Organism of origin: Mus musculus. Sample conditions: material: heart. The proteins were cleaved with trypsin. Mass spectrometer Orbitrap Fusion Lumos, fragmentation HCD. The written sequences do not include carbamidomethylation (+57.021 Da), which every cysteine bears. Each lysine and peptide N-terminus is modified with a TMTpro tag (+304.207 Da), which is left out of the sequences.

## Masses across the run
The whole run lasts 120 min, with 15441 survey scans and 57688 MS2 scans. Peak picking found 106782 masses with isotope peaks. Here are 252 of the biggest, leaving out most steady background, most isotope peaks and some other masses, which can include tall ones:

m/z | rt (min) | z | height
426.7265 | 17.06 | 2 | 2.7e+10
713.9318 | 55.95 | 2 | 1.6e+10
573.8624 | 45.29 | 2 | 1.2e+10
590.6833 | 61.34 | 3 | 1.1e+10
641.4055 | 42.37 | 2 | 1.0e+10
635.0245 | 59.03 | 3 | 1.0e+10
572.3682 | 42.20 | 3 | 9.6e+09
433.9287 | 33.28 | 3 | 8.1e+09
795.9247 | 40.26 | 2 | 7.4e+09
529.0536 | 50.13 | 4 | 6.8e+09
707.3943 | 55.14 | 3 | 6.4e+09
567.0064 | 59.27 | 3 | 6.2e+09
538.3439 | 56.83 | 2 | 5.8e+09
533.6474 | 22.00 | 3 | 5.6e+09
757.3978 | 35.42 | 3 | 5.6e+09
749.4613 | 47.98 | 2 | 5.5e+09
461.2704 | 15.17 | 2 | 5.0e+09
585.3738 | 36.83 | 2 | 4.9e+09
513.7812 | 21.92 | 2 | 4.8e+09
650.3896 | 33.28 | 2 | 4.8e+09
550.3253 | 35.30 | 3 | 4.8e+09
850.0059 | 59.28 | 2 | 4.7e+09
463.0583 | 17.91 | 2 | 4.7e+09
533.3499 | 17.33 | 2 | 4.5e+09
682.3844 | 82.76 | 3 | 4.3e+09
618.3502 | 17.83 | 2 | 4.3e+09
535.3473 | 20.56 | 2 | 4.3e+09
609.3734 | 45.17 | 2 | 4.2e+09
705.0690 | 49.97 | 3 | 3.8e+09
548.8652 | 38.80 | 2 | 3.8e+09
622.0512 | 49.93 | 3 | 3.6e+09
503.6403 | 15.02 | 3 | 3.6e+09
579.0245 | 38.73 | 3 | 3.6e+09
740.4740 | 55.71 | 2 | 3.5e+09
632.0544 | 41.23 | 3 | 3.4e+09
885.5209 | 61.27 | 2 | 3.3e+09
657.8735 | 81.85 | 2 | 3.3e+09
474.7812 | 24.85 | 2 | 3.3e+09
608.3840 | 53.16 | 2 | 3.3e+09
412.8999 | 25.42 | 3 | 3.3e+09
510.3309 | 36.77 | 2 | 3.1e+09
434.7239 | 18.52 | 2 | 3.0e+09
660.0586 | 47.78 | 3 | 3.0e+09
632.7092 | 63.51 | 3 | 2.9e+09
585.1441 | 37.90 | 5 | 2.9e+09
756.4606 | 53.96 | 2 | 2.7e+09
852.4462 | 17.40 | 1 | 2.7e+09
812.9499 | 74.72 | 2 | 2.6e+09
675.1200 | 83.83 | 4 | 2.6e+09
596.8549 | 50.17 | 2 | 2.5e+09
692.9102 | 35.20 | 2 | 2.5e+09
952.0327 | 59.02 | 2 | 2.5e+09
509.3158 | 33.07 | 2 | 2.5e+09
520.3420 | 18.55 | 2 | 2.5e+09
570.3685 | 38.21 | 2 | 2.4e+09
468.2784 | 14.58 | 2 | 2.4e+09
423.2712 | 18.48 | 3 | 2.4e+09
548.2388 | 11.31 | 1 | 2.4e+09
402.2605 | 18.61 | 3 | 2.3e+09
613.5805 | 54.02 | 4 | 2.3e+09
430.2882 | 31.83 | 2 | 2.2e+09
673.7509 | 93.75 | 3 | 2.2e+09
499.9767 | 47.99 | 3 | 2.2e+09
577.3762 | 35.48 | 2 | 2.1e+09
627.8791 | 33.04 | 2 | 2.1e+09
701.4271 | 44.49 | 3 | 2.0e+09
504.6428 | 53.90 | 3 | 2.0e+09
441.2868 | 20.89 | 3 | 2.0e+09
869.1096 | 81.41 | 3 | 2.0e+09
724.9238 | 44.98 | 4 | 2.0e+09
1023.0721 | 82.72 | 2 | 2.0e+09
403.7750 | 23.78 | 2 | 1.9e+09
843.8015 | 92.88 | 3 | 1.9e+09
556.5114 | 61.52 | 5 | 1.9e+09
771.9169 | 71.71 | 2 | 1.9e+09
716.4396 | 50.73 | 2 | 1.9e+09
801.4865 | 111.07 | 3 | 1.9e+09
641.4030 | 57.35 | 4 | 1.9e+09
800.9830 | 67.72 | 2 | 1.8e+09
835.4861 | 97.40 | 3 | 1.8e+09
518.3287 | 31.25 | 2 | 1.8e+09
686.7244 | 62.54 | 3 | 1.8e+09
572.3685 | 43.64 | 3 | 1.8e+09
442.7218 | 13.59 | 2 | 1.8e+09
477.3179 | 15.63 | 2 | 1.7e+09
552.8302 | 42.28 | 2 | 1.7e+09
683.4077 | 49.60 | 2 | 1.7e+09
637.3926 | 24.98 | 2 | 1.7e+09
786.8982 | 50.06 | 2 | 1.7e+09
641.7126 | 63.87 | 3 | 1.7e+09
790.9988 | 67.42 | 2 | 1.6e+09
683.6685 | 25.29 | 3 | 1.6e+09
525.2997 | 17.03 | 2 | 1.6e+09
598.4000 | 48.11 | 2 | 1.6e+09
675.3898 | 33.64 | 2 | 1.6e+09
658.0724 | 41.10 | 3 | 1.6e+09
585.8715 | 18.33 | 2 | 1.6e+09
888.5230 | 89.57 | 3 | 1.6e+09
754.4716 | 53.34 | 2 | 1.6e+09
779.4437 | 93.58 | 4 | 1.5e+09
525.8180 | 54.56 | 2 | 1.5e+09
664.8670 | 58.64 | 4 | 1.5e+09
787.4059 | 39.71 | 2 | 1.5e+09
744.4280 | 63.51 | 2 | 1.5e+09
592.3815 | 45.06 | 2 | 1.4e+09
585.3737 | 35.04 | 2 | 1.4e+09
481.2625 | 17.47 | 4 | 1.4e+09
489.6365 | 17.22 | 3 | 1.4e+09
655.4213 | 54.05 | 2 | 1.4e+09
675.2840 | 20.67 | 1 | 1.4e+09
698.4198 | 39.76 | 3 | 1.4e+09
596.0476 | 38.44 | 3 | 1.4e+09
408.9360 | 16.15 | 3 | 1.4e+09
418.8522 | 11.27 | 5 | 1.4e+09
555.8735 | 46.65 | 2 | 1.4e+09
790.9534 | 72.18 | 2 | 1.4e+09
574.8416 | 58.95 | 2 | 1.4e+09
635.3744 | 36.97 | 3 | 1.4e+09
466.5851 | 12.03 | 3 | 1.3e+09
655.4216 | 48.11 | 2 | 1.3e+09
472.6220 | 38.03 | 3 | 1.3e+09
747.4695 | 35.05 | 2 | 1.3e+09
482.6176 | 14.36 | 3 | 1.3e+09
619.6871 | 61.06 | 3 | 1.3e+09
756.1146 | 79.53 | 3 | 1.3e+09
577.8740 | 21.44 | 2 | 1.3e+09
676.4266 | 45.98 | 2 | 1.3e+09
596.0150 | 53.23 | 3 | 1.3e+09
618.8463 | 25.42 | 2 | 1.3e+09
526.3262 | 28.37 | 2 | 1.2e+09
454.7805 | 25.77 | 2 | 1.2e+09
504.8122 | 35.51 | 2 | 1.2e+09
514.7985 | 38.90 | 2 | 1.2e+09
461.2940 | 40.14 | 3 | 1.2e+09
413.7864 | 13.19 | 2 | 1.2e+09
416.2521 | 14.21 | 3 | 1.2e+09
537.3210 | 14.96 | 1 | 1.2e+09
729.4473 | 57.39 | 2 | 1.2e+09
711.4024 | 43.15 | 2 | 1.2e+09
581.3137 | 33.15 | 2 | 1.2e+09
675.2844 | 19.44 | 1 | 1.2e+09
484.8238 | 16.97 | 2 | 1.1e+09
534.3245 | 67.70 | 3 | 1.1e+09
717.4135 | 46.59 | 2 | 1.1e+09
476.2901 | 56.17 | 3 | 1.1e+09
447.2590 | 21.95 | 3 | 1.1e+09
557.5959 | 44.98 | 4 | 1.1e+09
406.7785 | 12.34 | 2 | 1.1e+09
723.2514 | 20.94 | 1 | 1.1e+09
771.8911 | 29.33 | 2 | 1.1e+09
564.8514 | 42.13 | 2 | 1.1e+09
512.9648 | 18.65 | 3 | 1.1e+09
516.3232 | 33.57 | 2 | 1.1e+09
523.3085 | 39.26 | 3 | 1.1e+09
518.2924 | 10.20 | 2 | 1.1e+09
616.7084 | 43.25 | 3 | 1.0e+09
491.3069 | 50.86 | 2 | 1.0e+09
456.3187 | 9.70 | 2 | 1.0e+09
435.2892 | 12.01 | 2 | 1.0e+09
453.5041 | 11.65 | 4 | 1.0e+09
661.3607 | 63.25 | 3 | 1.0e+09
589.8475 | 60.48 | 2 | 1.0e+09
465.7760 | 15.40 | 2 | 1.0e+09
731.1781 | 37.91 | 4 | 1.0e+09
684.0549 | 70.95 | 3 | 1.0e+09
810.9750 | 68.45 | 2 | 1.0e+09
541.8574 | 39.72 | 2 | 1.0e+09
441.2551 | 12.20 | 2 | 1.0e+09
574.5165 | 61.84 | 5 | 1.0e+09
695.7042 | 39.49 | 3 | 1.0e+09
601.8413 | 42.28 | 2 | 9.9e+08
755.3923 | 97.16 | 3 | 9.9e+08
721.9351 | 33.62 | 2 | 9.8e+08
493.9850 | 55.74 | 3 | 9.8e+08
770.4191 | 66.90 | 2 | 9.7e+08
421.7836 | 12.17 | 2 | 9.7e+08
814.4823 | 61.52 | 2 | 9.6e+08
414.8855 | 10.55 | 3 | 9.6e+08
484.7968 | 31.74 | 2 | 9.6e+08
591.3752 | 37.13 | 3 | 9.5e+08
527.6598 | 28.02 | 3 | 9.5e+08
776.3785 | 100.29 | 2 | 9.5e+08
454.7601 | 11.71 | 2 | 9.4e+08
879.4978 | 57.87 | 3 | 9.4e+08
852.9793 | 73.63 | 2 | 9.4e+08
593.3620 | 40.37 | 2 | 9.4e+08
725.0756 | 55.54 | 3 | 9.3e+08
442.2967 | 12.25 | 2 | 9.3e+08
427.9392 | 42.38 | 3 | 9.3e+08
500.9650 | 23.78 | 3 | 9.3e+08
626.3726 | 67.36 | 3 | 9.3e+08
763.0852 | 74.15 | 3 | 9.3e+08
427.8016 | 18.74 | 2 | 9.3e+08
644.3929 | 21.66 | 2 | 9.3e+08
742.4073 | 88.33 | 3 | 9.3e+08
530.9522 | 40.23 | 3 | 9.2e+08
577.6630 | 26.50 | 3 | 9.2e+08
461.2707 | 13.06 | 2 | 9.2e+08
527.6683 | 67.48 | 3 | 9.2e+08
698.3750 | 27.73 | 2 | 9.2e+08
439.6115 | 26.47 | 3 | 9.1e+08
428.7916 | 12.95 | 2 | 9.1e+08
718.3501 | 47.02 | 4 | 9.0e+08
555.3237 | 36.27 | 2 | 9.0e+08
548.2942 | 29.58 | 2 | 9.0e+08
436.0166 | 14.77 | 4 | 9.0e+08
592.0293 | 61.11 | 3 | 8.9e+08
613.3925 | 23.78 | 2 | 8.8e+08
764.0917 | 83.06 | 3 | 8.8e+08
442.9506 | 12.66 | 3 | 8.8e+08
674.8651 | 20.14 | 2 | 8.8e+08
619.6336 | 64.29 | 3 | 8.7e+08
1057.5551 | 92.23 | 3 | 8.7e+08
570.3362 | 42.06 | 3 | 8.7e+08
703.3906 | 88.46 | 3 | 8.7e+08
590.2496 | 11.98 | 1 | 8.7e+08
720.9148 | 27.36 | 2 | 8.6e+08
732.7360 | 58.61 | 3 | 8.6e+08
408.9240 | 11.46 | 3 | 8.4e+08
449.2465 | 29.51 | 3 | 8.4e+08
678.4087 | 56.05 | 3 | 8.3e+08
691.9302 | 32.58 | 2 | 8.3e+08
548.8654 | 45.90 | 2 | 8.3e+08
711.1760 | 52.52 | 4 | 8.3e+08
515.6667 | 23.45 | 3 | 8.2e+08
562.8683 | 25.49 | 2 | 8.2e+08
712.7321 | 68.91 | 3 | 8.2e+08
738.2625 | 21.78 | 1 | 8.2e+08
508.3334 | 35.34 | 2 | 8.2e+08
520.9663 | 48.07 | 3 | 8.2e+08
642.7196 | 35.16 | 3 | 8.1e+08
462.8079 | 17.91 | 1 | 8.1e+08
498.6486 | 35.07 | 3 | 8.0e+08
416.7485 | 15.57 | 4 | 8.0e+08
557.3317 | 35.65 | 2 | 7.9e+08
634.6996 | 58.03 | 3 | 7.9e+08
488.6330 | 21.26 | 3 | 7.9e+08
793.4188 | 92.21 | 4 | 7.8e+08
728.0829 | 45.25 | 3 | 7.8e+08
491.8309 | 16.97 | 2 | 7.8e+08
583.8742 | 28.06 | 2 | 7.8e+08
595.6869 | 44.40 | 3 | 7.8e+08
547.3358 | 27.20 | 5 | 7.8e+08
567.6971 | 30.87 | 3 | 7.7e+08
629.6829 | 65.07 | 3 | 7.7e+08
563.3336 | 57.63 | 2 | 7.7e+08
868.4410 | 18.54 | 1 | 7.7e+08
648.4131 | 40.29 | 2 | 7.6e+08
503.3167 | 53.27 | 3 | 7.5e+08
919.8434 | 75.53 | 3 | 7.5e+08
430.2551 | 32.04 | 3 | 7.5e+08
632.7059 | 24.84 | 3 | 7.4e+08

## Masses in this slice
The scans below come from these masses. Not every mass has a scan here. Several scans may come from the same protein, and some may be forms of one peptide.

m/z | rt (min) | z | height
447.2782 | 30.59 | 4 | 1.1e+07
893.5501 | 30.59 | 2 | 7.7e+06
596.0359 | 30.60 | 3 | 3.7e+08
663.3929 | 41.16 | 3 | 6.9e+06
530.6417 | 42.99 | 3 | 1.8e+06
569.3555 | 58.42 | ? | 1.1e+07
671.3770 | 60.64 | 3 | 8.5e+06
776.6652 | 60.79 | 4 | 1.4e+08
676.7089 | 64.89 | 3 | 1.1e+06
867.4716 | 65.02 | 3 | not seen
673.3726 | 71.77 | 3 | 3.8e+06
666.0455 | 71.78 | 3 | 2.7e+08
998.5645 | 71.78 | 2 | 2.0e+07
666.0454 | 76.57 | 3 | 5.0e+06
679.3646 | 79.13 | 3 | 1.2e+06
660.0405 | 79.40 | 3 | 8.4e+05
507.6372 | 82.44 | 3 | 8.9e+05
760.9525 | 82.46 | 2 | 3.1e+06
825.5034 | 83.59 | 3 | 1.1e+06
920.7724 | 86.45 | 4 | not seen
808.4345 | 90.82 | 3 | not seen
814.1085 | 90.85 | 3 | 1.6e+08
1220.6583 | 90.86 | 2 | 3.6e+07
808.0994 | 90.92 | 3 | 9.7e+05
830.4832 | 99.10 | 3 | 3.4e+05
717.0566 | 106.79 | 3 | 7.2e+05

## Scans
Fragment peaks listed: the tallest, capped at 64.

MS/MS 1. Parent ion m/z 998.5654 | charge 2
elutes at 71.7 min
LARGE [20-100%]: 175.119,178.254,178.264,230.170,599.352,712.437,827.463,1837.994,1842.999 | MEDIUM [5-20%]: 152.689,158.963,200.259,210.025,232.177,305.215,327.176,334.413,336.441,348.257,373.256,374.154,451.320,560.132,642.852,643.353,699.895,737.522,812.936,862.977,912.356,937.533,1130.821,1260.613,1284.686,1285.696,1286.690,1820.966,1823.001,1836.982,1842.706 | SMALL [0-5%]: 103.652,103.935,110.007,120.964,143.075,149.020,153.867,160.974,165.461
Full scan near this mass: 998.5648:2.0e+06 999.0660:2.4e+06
Labelled peaks: 175.119 [y_1 +R], 373.256 [y_3 +VV], 599.352 [y_5 +PE], 712.437 [y_6 +L], 827.463 [y_7 +D], 737.522 [b_1 +K], 1284.686 [b_5], 642.852 [b_5 2+], 305.215 [cleaved tag], 643.353 [b_5 2+ iso1]
Best hit: KMWDDLPEVVR
Confidence: 99%
Source protein: D-beta-hydroxybutyrate dehydrogenase, mitochondrial (Bdh1, Q80XN0)

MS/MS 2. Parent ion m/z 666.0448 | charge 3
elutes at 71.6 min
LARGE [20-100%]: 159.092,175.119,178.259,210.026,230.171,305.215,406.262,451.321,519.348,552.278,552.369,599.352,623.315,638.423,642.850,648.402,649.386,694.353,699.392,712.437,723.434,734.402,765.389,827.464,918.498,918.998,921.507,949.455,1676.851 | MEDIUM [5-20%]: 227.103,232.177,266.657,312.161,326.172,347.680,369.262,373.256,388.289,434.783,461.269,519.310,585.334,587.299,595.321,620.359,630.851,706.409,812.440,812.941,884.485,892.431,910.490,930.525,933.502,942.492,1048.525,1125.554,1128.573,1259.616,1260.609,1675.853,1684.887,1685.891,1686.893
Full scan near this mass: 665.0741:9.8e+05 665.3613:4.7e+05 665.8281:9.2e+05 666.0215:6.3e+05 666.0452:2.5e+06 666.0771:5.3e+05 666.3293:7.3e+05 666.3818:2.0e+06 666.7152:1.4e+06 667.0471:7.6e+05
The same neutral mass as scan 1, in a different charge state and at about the same time. Recurring here: that scan's b_5 2+, y_1, y_3, y_5, y_6 and y_7.
Labelled peaks: 175.119 [y_1 +R], 373.256 [y_3 +VV], 599.352 [y_5 +PE], 712.437 [y_6 +L], 827.464 [y_7 +D], 942.492 [y_8 +D], 1128.573 [y_9 +W], 1259.616 [y_10 +M], 369.262 [b_1 2+ +K], 434.783 [b_2 2+ +M], 585.334 [b_4 2+ +WD], 642.850 [b_5 2+ +D], 699.392 [b_6 2+ +L], 812.440 [b_8 2+ +PE], 519.310 [b_3-NH3 2+], 326.172 [int(DLP)], 159.092 [immonium W], 305.215 [cleaved tag], 812.941 [b_8 2+ iso1], 1260.609 [y_10 iso1]
Best hit: KMWDDLPEVVR
Confidence: 99%
Source protein: D-beta-hydroxybutyrate dehydrogenase, mitochondrial (Bdh1, Q80XN0)
Further peaks fit a co-eluting peptide: DVTNLTVGGFTPMSPR/3 at m/z 666.02, with 587.299 [y_5], 620.359 [b_3], 734.402 [b_4], 892.431 [y_8], 949.455 [y_9], 1048.525 [y_10]

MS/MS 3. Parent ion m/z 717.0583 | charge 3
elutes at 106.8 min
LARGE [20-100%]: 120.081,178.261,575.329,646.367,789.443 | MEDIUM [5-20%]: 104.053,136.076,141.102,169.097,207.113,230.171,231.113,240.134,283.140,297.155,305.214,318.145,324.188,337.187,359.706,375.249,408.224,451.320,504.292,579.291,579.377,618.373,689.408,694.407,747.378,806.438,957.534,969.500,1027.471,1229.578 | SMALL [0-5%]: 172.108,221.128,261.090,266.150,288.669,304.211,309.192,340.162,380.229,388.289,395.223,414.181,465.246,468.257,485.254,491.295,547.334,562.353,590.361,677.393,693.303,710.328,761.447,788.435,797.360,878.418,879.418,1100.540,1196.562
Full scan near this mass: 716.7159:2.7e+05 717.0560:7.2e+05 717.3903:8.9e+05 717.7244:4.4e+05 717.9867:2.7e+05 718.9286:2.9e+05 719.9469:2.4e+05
Labelled peaks: 451.320 [y_1 +K], 579.377 [y_2 +Q], 694.407 [y_3 +D], 491.295 [b_1 +W], 590.361 [b_2 +V], 677.393 [b_3 +S], 806.438 [b_4 +E], 969.500 [b_5 +Y], 1100.540 [b_6 +M], 1229.578 [b_7 +E], 562.353 [y_2-NH3], 788.435 [b_4-H2O], 104.053 [immonium M], 136.076 [immonium Y], 305.214 [cleaved tag]
Best hit: WVSEYMEILDQK
Confidence: 99%
Source protein: C-C motif chemokine 8 (Ccl8, Q9Z121)

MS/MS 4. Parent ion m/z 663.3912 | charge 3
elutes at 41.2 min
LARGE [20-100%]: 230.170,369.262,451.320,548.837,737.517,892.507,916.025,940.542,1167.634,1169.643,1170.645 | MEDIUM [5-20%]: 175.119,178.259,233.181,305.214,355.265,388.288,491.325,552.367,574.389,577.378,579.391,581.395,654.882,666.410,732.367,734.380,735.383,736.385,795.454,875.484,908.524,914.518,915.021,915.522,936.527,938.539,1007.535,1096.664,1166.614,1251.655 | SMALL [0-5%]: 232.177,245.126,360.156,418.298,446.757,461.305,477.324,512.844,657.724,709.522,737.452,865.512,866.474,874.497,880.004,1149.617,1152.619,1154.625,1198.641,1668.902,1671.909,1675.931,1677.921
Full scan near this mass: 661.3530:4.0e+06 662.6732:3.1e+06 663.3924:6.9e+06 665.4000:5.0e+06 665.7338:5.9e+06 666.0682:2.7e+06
Labelled peaks: 451.320 [y_1 +K], 552.367 [y_2 +T], 666.410 [y_3 +N], 795.454 [y_4 +E], 892.507 [y_5 +P], 446.757 [y_5 2+], 1007.535 [y_6 +D], 1251.655 [y_8 +PF], 737.517 [b_1 +K], 369.262 [b_1 2+], 491.325 [b_3 2+ +PF], 1096.664 [b_4 +D], 548.837 [b_4 2+], 874.497 [y_5-H2O], 875.484 [y_5-NH3], 709.522 [a_1], 657.724 [precursor-NH3 3+], 360.156 [int(PFD)], 305.214 [cleaved tag]
Best hit: KPFDPENTK
Confidence: 99%
Source protein: Alpha-1-antitrypsin 1-5 (Serpina1e, Q00898)

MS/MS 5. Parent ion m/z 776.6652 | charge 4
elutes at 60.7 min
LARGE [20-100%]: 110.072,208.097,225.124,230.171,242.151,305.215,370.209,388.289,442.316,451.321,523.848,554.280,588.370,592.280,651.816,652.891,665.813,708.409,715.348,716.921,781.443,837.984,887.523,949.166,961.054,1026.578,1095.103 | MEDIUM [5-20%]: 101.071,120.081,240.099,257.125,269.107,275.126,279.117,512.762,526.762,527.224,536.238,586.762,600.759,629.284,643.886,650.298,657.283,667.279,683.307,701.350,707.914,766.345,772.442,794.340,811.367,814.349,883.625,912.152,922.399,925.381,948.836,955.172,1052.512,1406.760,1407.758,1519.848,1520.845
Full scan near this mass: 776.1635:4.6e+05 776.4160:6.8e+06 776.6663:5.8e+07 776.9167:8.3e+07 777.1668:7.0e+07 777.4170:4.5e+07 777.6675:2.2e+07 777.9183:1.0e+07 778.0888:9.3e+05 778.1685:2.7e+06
Labelled peaks: -
Best hit: unassigned

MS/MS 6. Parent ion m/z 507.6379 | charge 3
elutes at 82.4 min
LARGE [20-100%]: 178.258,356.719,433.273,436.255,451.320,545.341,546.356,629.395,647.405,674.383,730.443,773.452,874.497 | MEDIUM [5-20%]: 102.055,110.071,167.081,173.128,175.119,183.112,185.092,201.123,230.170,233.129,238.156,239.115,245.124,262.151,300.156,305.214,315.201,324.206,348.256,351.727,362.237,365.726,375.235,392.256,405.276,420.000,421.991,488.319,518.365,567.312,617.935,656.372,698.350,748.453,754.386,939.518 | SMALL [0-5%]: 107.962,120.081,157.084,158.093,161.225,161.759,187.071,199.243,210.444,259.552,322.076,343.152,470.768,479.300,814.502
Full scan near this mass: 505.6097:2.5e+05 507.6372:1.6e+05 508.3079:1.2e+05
Labelled peaks: 175.119 [y_1 +R], 262.151 [y_2 +S], 375.235 [y_3 +I], 488.319 [y_4 +L], 545.341 [y_5 +G], 674.383 [y_6 +E], 773.452 [y_7 +V], 874.497 [y_8 +T], 362.237 [b_1 +G], 433.273 [b_2 +A], 546.356 [b_3 +L], 647.405 [b_4 +T], 748.453 [b_5 +T], 158.093 [y_1-NH3], 245.124 [y_2-NH3], 656.372 [y_6-H2O], 629.395 [b_4-H2O], 730.443 [b_5-H2O], 405.276 [a_2], 518.365 [a_3], 173.128 [int(TV-CO)], 183.112 [int(TV-H2O)], 187.071 [int(EG)], 201.123 [int(TV)], 300.156 [int(EGL)], 102.055 [immonium E], 305.214 [cleaved tag]
Best hit: GALTTVEGLISR
Confidence: 99%
Source protein: Zinc finger protein ZPR1 (Zpr1, Q62384)

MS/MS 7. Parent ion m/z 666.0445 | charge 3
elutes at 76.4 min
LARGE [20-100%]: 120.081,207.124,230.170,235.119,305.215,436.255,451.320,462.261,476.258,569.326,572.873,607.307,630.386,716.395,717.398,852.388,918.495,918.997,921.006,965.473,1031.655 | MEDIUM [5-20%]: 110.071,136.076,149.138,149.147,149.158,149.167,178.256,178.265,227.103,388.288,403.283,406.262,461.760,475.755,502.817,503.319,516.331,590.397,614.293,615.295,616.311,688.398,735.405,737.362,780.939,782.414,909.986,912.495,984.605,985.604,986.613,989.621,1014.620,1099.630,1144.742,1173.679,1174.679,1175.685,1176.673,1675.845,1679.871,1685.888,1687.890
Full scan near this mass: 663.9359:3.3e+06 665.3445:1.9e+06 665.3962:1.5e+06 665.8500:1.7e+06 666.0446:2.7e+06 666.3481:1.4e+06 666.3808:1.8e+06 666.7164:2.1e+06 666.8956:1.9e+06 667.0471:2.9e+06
Labelled peaks: 451.320 [y_1 +K], 403.283 [y_4 2+ +VVR], 1031.655 [y_6 +PE], 516.331 [y_6 2+], 1144.742 [y_7 +L], 572.873 [y_7 2+], 630.386 [y_8 2+ +D], 780.939 [y_10 2+ +WD], 436.255 [b_1 +M], 737.362 [b_3 +WD], 852.388 [b_4 +D], 965.473 [b_5 +L], 590.397 [y_2-NH3], 1014.620 [y_6-NH3], 305.215 [cleaved tag]
Best hit: MWDDLPEVVRK
Confidence: 99%
Source protein: D-beta-hydroxybutyrate dehydrogenase, mitochondrial (Bdh1, Q80XN0)

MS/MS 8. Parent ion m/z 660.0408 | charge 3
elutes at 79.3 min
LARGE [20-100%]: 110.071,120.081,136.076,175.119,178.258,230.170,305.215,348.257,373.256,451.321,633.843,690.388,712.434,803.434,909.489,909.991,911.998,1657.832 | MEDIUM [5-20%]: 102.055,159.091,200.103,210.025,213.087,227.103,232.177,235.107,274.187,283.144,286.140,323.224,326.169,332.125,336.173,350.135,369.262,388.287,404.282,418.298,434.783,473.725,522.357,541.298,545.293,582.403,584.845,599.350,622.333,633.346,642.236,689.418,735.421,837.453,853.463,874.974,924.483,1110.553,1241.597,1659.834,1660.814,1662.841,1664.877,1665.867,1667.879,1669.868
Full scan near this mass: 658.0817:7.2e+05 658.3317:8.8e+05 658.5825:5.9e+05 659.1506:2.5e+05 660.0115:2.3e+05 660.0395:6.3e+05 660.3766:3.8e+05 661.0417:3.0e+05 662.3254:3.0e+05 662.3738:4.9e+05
Labelled peaks: 175.119 [y_1 +R], 274.187 [y_2 +V], 373.256 [y_3 +V], 599.350 [y_5 +PE], 712.434 [y_6 +L], 924.483 [y_8 +D[Dehydrated]D], 1110.553 [y_9 +W], 1241.597 [y_10 +M], 369.262 [b_1 2+ +K], 434.783 [b_2 2+ +M], 633.843 [b_5 2+ +WD[Dehydrated]D], 690.388 [b_6 2+ +L], 803.434 [b_8 2+ +PE], 326.169 [int(DLP)], 102.055 [immonium E], 159.091 [immonium W], 305.215 [cleaved tag]
Best hit: KMWD[Dehydrated]DLPEVVR
Confidence: 45%
Also possible: KMWDD[Dehydrated]LPEVVR, 45%
Source protein: D-beta-hydroxybutyrate dehydrogenase, mitochondrial (Bdh1, Q80XN0)

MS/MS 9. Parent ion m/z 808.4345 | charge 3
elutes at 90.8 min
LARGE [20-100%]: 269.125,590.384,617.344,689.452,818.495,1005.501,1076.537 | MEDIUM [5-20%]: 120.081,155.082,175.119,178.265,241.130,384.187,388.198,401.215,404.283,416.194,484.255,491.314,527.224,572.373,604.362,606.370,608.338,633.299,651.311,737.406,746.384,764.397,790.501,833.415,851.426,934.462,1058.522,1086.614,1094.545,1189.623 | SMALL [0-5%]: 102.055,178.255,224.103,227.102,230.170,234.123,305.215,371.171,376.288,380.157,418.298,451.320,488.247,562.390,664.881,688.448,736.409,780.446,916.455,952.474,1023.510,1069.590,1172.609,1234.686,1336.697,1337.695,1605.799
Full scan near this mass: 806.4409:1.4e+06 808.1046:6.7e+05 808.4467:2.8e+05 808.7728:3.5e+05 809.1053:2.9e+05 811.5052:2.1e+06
Labelled peaks: -
Best hit: no confident match

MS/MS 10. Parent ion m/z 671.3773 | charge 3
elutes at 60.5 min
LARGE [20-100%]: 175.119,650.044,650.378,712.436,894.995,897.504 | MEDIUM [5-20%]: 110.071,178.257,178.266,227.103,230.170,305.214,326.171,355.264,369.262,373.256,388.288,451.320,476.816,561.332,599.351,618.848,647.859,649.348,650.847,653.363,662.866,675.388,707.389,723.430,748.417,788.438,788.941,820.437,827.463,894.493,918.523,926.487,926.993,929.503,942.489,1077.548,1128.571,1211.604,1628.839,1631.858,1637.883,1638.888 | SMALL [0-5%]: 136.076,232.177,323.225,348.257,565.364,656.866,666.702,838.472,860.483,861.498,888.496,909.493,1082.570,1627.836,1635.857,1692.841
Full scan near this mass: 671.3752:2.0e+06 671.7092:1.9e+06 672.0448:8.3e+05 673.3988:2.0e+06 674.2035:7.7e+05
Compared with scan 1, this peptide measures about 15.99 Da heavier. Shared peaks include that scan's y_1, y_3, y_5, y_6 and y_7. Shifted by that mass, divided by the ion's charge: scan 1's b_5 2+ to 650.847.
Labelled peaks: 175.119 [y_1 +R], 373.256 [y_3 +VV], 599.351 [y_5 +PE], 712.436 [y_6 +L], 827.463 [y_7 +D], 942.489 [y_8 +D], 1128.571 [y_9 +W], 369.262 [b_1 2+ +K], 650.847 [b_5 2+], 707.389 [b_6 2+ +L], 820.437 [b_8 2+ +PE], 1211.604 [y_10-CH4SO], 650.044 [precursor-CH4SO 3+], 305.214 [cleaved tag]
Best hit: KM[Oxidation]WDDLPEVVR
Confidence: 99%
Source protein: D-beta-hydroxybutyrate dehydrogenase, mitochondrial (Bdh1, Q80XN0)

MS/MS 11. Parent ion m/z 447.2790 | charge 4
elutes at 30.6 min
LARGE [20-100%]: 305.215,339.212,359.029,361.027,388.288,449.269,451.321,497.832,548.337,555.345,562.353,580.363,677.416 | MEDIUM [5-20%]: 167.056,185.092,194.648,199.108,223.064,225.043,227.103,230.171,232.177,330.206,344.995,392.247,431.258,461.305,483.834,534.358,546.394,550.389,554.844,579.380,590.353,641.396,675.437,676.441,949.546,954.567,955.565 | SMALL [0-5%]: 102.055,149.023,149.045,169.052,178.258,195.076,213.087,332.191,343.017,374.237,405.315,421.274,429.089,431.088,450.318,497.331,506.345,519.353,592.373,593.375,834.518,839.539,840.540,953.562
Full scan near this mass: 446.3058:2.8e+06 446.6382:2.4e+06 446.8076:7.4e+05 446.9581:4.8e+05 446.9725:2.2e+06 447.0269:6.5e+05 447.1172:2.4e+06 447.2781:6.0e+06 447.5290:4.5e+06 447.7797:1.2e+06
Labelled peaks: 451.321 [y_1 +K], 580.363 [y_2 +E], 677.416 [y_3 +P], 339.212 [y_3 2+], 392.247 [b_1 +S], 449.269 [b_2 +G], 562.353 [b_3 +L], 497.832 [b_4 2+ +K], 555.345 [b_5 2+ +D], 330.206 [y_3-H2O 2+], 431.258 [b_2-H2O], 421.274 [a_2], 534.358 [a_3], 185.092 [int(DP-CO)], 199.108 [int(PE-CO)], 213.087 [int(DP)], 227.103 [int(PE)], 546.394 [int(LK)], 548.337 [int(KD)], 102.055 [immonium E], 305.215 [cleaved tag]
Best hit: SGLKDPEK
Confidence: 99%
Source protein: D-beta-hydroxybutyrate dehydrogenase, mitochondrial (Bdh1, Q80XN0)

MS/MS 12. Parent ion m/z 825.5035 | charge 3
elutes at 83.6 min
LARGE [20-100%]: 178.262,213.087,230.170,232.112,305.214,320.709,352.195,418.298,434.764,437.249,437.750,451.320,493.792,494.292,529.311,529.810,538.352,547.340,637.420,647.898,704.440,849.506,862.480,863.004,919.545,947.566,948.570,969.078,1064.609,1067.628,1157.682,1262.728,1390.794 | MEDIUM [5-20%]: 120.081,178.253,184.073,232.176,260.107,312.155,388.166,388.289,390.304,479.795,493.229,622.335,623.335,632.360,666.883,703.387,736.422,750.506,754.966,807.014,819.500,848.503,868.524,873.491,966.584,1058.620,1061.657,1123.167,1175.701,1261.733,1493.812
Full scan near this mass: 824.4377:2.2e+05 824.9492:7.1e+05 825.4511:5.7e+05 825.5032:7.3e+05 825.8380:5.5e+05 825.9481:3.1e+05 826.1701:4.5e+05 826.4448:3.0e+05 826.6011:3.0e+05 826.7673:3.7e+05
Labelled peaks: 451.320 [y_1 +K], 538.352 [y_2 +S], 637.420 [y_3 +V], 750.506 [y_4 +L], 966.584 [y_6 +SE], 1067.628 [y_7 +T], 807.014 [y_9 2+ +KI], 418.298 [b_1 +I], 547.340 [b_2 +E], 862.480 [b_5 +ISD], 647.898 [b_6 2+ +K], 704.440 [b_7 2+ +I], 754.966 [b_8 2+ +T], 863.004 [b_10 2+ +SE], 919.545 [b_11 2+ +L], 969.078 [b_12 2+ +V], 948.570 [y_6-H2O], 390.304 [a_1], 819.500 [precursor-H2O 3+], 305.214 [cleaved tag]
Best hit: IEISDKITSELVSK
Confidence: 99%
Source protein: Cytoskeleton-associated protein 5 (Ckap5, A2AGT5)

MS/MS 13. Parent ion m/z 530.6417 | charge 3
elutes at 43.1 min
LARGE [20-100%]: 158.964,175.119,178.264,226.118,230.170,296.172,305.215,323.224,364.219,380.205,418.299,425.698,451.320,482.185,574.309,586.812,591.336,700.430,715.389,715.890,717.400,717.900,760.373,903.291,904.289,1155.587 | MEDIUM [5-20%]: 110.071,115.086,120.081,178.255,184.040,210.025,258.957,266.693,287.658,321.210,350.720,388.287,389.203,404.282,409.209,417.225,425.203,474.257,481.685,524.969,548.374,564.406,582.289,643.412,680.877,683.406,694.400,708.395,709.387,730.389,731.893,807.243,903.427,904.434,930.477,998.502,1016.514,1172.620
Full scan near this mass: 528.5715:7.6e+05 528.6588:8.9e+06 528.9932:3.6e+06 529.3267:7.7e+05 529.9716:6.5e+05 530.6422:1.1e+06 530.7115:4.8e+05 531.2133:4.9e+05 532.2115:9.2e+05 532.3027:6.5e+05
Labelled peaks: 175.119 [y_1 +R], 591.336 [y_4 +PYR], 296.172 [y_4 2+], 389.203 [y_6 2+ +GE], 474.257 [y_8 2+ +GL], 1172.620 [y_10 +PQ], 586.812 [y_10 2+], 418.299 [b_1 +L], 643.412 [b_3 +PQ], 700.430 [b_4 +G], 574.309 [y_4-NH3], 287.658 [y_4-NH3 2+], 760.373 [y_6-NH3], 930.477 [y_8-NH3], 1155.587 [y_10-NH3], 683.406 [b_4-NH3], 524.969 [precursor-NH3 3+], 417.225 [int(PYR)], 582.289 [int(PQGLGE)], 305.215 [cleaved tag]
Best hit: LPQGLGEPYRR
Confidence: 99%
Source protein: TSC22 domain family protein 4 (Tsc22d4, Q9EQN3)

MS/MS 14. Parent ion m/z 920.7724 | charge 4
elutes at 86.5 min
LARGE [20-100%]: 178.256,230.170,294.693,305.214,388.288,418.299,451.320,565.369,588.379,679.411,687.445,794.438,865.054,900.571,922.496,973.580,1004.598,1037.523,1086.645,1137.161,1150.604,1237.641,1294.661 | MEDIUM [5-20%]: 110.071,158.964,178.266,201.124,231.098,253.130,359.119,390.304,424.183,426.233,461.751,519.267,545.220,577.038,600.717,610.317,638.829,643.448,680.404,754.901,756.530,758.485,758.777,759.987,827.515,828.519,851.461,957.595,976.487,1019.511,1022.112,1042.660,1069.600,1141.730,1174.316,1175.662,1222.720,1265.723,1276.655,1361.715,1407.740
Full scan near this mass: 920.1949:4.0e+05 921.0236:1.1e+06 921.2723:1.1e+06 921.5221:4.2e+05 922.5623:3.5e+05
Labelled peaks: 451.320 [y_1 +K], 588.379 [y_2 +H], 294.693 [y_2 2+], 687.445 [y_3 +V], 758.485 [y_4 +A], 973.580 [y_6 +SQ], 759.987 [y_8 2+ +KL], 865.054 [y_10 2+ +PL], 577.038 [y_10 3+], 900.571 [y_11 2+ +A], 600.717 [y_11 3+], 957.595 [y_12 2+ +N], 1022.112 [y_13 2+ +E], 1137.161 [y_15 2+ +TE], 1265.723 [y_18 2+ +SGI], 418.299 [b_1 +I], 565.369 [b_2 +F], 679.411 [b_3 +N], 794.438 [b_4 +S[Formyl]], 851.461 [b_5 +G], 922.496 [b_6 +A], 1037.523 [b_7 +D], 1150.604 [b_8 +L], 1237.641 [b_9 +S], 1294.661 [b_10 +G], 1407.740 [b_11 +I], 1019.511 [b_7-H2O], 1276.655 [b_10-H2O], 390.304 [a_1], 201.124 [int(LS)], 231.098 [int(TE)], 359.119 [int(S[Formyl]GAD)], 643.448 [int(PLK)], 756.530 [int(PLKL)], 110.071 [immonium H], 305.214 [cleaved tag]
Best hit: IFNS[Formyl]GADLSGITEENAPLKLSQAVHK
Confidence: 90%
Source protein: Alpha-1-antitrypsin 1-5 (Serpina1e, Q00898)

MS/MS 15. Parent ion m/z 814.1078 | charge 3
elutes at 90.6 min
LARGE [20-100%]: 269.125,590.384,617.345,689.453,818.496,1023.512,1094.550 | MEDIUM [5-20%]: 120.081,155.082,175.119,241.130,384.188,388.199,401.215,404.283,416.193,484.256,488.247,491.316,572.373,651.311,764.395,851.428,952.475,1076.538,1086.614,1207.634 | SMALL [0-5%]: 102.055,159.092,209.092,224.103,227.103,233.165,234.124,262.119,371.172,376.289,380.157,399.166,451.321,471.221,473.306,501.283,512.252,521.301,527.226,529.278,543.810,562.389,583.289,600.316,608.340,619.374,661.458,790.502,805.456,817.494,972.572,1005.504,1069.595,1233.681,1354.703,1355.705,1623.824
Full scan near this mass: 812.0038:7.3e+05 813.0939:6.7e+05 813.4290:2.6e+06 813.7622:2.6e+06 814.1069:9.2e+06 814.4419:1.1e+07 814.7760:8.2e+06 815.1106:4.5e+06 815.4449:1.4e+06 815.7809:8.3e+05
Labelled peaks: 175.119 [y_1 +R], 401.215 [y_3 +PE], 488.247 [y_4 +S], 651.311 [y_5 +Y], 764.395 [y_6 +L], 851.428 [y_7 +S], 952.475 [y_8 +T], 1023.512 [y_9 +A], 1094.550 [y_10 +A], 1207.634 [y_11 +I], 1354.703 [y_12 +F], 404.283 [b_1 +V], 491.316 [b_2 +S], 590.384 [b_3 +V], 689.453 [b_4 +V], 818.496 [b_5 +E], 972.572 [b_7 +PG], 1086.614 [b_8 +N], 1233.681 [b_9 +F], 384.188 [y_3-NH3], 471.221 [y_4-NH3], 1005.504 [y_9-H2O], 1076.538 [y_10-H2O], 473.306 [b_2-H2O], 572.373 [b_3-H2O], 1069.595 [b_8-NH3], 376.289 [a_1], 562.389 [a_3], 661.458 [a_4], 790.502 [a_5], 155.082 [int(PG)], 209.092 [int(EP-H2O)], 227.103 [int(EP)], 234.124 [int(NF-CO)], 262.119 [int(NF)], 269.125 [int(PGN)], 416.193 [int(PGNF)], 529.278 [int(PGNFI)], 600.316 [int(PGNFIA)], 102.055 [immonium E], 120.081 [immonium F], 1355.705 [y_12 iso1]
Best hit: VSVVEPGNFIAATSLYSPER
Confidence: 99%
Source protein: D-beta-hydroxybutyrate dehydrogenase, mitochondrial (Bdh1, Q80XN0)

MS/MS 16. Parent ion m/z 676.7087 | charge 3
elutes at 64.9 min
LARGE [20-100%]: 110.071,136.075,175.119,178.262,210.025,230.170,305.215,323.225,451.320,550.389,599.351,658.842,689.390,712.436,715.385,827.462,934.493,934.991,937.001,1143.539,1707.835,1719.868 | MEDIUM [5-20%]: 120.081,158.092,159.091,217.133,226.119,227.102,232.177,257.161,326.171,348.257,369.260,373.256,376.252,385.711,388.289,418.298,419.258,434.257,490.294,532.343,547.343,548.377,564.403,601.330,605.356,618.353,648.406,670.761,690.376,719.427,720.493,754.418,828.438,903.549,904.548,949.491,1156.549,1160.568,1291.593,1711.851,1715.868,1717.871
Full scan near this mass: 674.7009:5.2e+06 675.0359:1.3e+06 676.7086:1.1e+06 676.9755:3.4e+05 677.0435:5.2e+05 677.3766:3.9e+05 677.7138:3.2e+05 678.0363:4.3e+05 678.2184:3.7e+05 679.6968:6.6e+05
Against scan 1, the neutral mass is about 31.99 Da heavier. Shared peaks include that scan's y_1, y_3, y_5, y_6 and y_7. Shifted by that mass, divided by the ion's charge: that scan's b_5 2+ to 658.842.
Labelled peaks: 175.119 [y_1 +R], 373.256 [y_3 +VV], 599.351 [y_5 +PE], 712.436 [y_6 +L], 827.462 [y_7 +D], 1160.568 [y_9 +W[Dioxidation]D], 1291.593 [y_10 +M], 369.260 [b_1 2+ +K], 601.330 [b_4 2+ +MW[Dioxidation]D], 658.842 [b_5 2+ +D], 715.385 [b_6 2+ +L], 828.438 [b_8 2+ +PE], 158.092 [y_1-NH3], 257.161 [y_2-NH3], 1143.539 [y_9-NH3], 326.171 [int(DLP)], 159.091 [immonium W], 305.215 [cleaved tag]
Best hit: KMW[Dioxidation]DDLPEVVR
Confidence: 85%
Also possible: anything else, 15%
Source protein: D-beta-hydroxybutyrate dehydrogenase, mitochondrial (Bdh1, Q80XN0)

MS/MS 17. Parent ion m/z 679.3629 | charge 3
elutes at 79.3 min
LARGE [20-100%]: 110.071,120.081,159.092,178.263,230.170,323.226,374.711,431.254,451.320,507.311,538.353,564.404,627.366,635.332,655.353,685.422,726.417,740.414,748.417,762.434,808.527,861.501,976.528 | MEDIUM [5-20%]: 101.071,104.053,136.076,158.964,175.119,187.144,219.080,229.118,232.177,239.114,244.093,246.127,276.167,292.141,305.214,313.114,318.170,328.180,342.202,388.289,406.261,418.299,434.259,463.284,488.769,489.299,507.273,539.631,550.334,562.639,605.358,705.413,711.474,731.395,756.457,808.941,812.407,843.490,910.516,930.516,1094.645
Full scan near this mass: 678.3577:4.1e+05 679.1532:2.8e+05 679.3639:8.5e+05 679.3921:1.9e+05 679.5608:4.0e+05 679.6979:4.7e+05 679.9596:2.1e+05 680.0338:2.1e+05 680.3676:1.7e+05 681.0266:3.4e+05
Labelled peaks: -
Best hit: no reliable match
Part of the spectrum fits: SDQLLDMSSAFSK/3 at m/z 679.70, with 451.320 [y_1], 507.273 [b_2], 538.353 [y_2], 635.332 [b_3], 685.422 [y_3], 748.417 [b_4], 756.457 [y_4], 843.490 [y_5], 861.501 [b_5], 930.516 [y_6], 976.528 [b_6]

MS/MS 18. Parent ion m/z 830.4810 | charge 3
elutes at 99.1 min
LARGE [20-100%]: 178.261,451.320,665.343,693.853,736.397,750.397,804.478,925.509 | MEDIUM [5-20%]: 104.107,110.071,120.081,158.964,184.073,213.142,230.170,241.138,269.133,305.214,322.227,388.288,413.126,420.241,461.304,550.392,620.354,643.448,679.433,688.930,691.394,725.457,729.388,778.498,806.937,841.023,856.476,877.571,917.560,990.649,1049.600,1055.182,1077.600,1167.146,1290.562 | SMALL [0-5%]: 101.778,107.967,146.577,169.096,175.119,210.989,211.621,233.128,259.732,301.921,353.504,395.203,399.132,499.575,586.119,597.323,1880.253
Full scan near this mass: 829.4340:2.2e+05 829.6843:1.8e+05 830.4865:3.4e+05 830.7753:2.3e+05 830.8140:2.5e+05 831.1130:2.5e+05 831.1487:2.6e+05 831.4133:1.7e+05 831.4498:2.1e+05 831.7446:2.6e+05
Labelled peaks: 451.320 [y_1 +K], 550.392 [y_2 +V], 679.433 [y_3 +E], 778.498 [y_4 +V], 877.571 [y_5 +V], 990.649 [y_6 +L], 420.241 [b_1 +D], 620.354 [b_3 +LS], 691.394 [b_4 +A], 804.478 [b_5 +I], 917.560 [b_6 +L], 1077.600 [b_7 +C], 665.343 [b_9 2+ +HD], 693.853 [b_10 2+ +G], 750.397 [b_11 2+ +I], 806.937 [b_12 2+ +L], 856.476 [b_13 2+ +V], 1049.600 [a_7], 413.126 [int(CHD)], 110.071 [immonium H], 305.214 [cleaved tag]
Best hit: DLSAILCHDGILVVEVK
Confidence: 99%
Source protein: Heat shock protein beta-3 (Hspb3, Q9QZ57)

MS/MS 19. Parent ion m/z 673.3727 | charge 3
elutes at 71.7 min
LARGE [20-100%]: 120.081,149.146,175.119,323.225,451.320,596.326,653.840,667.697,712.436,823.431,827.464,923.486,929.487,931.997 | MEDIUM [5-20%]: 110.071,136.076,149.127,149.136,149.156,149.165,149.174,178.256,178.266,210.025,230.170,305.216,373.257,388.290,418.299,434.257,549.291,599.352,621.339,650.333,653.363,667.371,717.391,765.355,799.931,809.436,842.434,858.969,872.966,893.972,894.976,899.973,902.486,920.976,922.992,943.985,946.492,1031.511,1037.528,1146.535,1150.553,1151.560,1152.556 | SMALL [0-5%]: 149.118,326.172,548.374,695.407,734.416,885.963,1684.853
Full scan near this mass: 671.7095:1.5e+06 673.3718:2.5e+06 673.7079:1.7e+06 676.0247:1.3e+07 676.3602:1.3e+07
Compared with scan 1, the neutral mass is about 21.98 Da heavier. The peaks in common include that scan's y_1, y_3, y_5, y_6 and y_7. Moved by the same mass, divided by the ion's charge: that scan's b_5 2+ to 653.840.
Labelled peaks: 175.119 [y_1 +R], 373.257 [y_3 +VV], 599.352 [y_5 +PE], 712.436 [y_6 +L], 827.464 [y_7 +D], 1150.553 [y_9 +WD[Cation:Na]], 596.326 [b_4 2+], 653.840 [b_5 2+ +D], 823.431 [b_8 2+ +LPE], 872.966 [b_9 2+ +V], 695.407 [y_6-NH3], 667.371 [precursor-H2O 3+], 667.697 [precursor-NH3 3+], 326.172 [int(DLP)], 305.216 [cleaved tag]
Best hit: KMWDDLPEVVR with a sodium ion in place of a proton (+21.982 Da); the site is not settled
Confidence: 90%
Source protein: D-beta-hydroxybutyrate dehydrogenase, mitochondrial (Bdh1, Q80XN0)

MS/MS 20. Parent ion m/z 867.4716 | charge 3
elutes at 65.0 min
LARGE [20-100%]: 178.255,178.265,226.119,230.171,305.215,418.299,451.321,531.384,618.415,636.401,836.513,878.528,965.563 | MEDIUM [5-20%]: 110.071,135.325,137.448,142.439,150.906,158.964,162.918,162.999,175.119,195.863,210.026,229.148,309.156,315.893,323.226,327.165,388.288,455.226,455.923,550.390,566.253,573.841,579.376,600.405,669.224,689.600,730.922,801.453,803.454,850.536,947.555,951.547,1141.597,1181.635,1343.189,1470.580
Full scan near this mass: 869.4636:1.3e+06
Labelled peaks: 451.321 [y_1 +K], 579.376 [y_2 +Q], 636.401 [y_3 +G], 836.513 [y_5 +SI], 951.547 [y_6 +D], 1181.635 [y_8 +ET], 418.299 [b_1 +L], 531.384 [b_2 +L], 618.415 [b_3 +S], 878.528 [b_5 +PY], 965.563 [b_6 +S], 600.405 [b_3-H2O], 947.555 [b_6-H2O], 850.536 [a_5], 226.119 [int(PQ)], 309.156 [int(PQT-H2O)], 327.165 [int(PQT)], 455.226 [int(PQTQ)], 305.215 [cleaved tag]
Best hit: LLSPYSPQTQETDSIGQK
Confidence: 99%
Source protein: Disco-interacting protein 2 homolog B (Dip2b, Q3UH60)

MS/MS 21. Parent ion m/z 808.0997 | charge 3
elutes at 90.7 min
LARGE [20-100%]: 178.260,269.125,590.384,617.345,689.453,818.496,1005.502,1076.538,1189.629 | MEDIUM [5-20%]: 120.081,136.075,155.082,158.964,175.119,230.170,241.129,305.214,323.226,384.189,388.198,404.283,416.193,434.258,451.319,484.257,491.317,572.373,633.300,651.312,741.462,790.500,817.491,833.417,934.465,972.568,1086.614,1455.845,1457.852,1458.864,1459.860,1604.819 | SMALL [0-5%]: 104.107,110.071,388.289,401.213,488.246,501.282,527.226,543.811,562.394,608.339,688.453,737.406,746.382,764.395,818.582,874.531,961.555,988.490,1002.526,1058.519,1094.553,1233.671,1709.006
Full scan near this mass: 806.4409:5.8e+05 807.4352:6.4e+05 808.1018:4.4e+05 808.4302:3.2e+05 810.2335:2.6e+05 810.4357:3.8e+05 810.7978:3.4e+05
Compared with scan 15, this peptide measures about 18.02 Da lighter. Recurring here: scan 15's b_7, b_8, b_9, y_1, y_3, y_4, y_5 and y_6. Shifted by that mass: that scan's y_7 to 833.417, y_8 to 934.465, y_9 to 1005.502, y_10 to 1076.538, y_11 to 1189.629.
Labelled peaks: 175.119 [y_1 +R], 401.213 [y_3 +PE], 488.246 [y_4 +S], 651.312 [y_5 +Y], 764.395 [y_6 +L], 833.417 [y_7 +S[Dehydrated]], 934.465 [y_8 +T], 1005.502 [y_9 +A], 1076.538 [y_10 +A], 1189.629 [y_11 +I], 1604.819 [y_15], 404.283 [b_1 +V], 491.317 [b_2 +S], 590.384 [b_3 +V], 689.453 [b_4 +V], 818.496 [b_5 +E], 972.568 [b_7 +PG], 1086.614 [b_8 +N], 1233.671 [b_9 +F], 384.189 [y_3-NH3], 633.300 [y_5-H2O], 746.382 [y_6-H2O], 1058.519 [y_10-H2O], 572.373 [b_3-H2O], 562.394 [a_3], 790.500 [a_5], 155.082 [int(PG)], 269.125 [int(PGN)], 416.193 [int(PGNF)], 120.081 [immonium F], 136.075 [immonium Y], 305.214 [cleaved tag]
Best hit: VSVVEPGNFIAATS[Dehydrated]LYSPER
Confidence: 85%
Also possible: anything else, 15%
Source protein: D-beta-hydroxybutyrate dehydrogenase, mitochondrial (Bdh1, Q80XN0)

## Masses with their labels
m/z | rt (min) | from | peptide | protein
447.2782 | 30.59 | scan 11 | SGLKDPEK | Bdh1
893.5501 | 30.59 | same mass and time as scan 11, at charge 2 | SGLKDPEK | Bdh1
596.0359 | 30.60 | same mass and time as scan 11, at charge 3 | SGLKDPEK | Bdh1
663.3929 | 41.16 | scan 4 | KPFDPENTK | Serpina1e
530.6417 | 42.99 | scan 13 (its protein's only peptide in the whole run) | LPQGLGEPYRR | Tsc22d4 (rests on one peptide)
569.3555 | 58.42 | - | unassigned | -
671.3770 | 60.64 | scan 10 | KM[Oxidation]WDDLPEVVR | Bdh1
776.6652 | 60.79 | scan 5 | unassigned | -
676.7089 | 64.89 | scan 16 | KMW[Dioxidation]DDLPEVVR | Bdh1
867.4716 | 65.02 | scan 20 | LLSPYSPQTQETDSIGQK | Dip2b
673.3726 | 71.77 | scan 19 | KMWDDLPEVVR with a sodium ion in place of a proton (+21.982 Da); the site is not settled | Bdh1
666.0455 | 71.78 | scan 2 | KMWDDLPEVVR | Bdh1
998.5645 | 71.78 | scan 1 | KMWDDLPEVVR | Bdh1
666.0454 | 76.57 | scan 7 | MWDDLPEVVRK | Bdh1
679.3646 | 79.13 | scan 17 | unassigned | -
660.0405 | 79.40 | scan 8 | KMWD[Dehydrated]DLPEVVR (site uncertain) | Bdh1
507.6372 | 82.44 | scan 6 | GALTTVEGLISR | Zpr1
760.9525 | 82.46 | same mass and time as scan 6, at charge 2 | GALTTVEGLISR | Zpr1
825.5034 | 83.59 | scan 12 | IEISDKITSELVSK | Ckap5
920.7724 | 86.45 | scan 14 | IFNS[Formyl]GADLSGITEENAPLKLSQAVHK | Serpina1e
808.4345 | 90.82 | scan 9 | unassigned | -
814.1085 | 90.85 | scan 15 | VSVVEPGNFIAATSLYSPER | Bdh1
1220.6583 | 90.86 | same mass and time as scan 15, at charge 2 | VSVVEPGNFIAATSLYSPER | Bdh1
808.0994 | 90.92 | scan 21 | VSVVEPGNFIAATS[Dehydrated]LYSPER | Bdh1
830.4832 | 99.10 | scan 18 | DLSAILCHDGILVVEVK | Hspb3
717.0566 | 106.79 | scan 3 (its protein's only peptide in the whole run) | WVSEYMEILDQK | Ccl8 (rests on one peptide)

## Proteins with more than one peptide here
- Scans 1, 2, 7, 8, 10, 11, 15, 16, 19 and 21: 4 peptides of D-beta-hydroxybutyrate dehydrogenase, mitochondrial (Bdh1, Q80XN0). These scans cover residues 129-136, 233-252 and 259-270 of its 343 residues.
- Scans 4 and 14: 2 peptides of Alpha-1-antitrypsin 1-5 (Serpina1e, Q00898). These scans cover residues 214-222 and 329-354 of its 413 residues.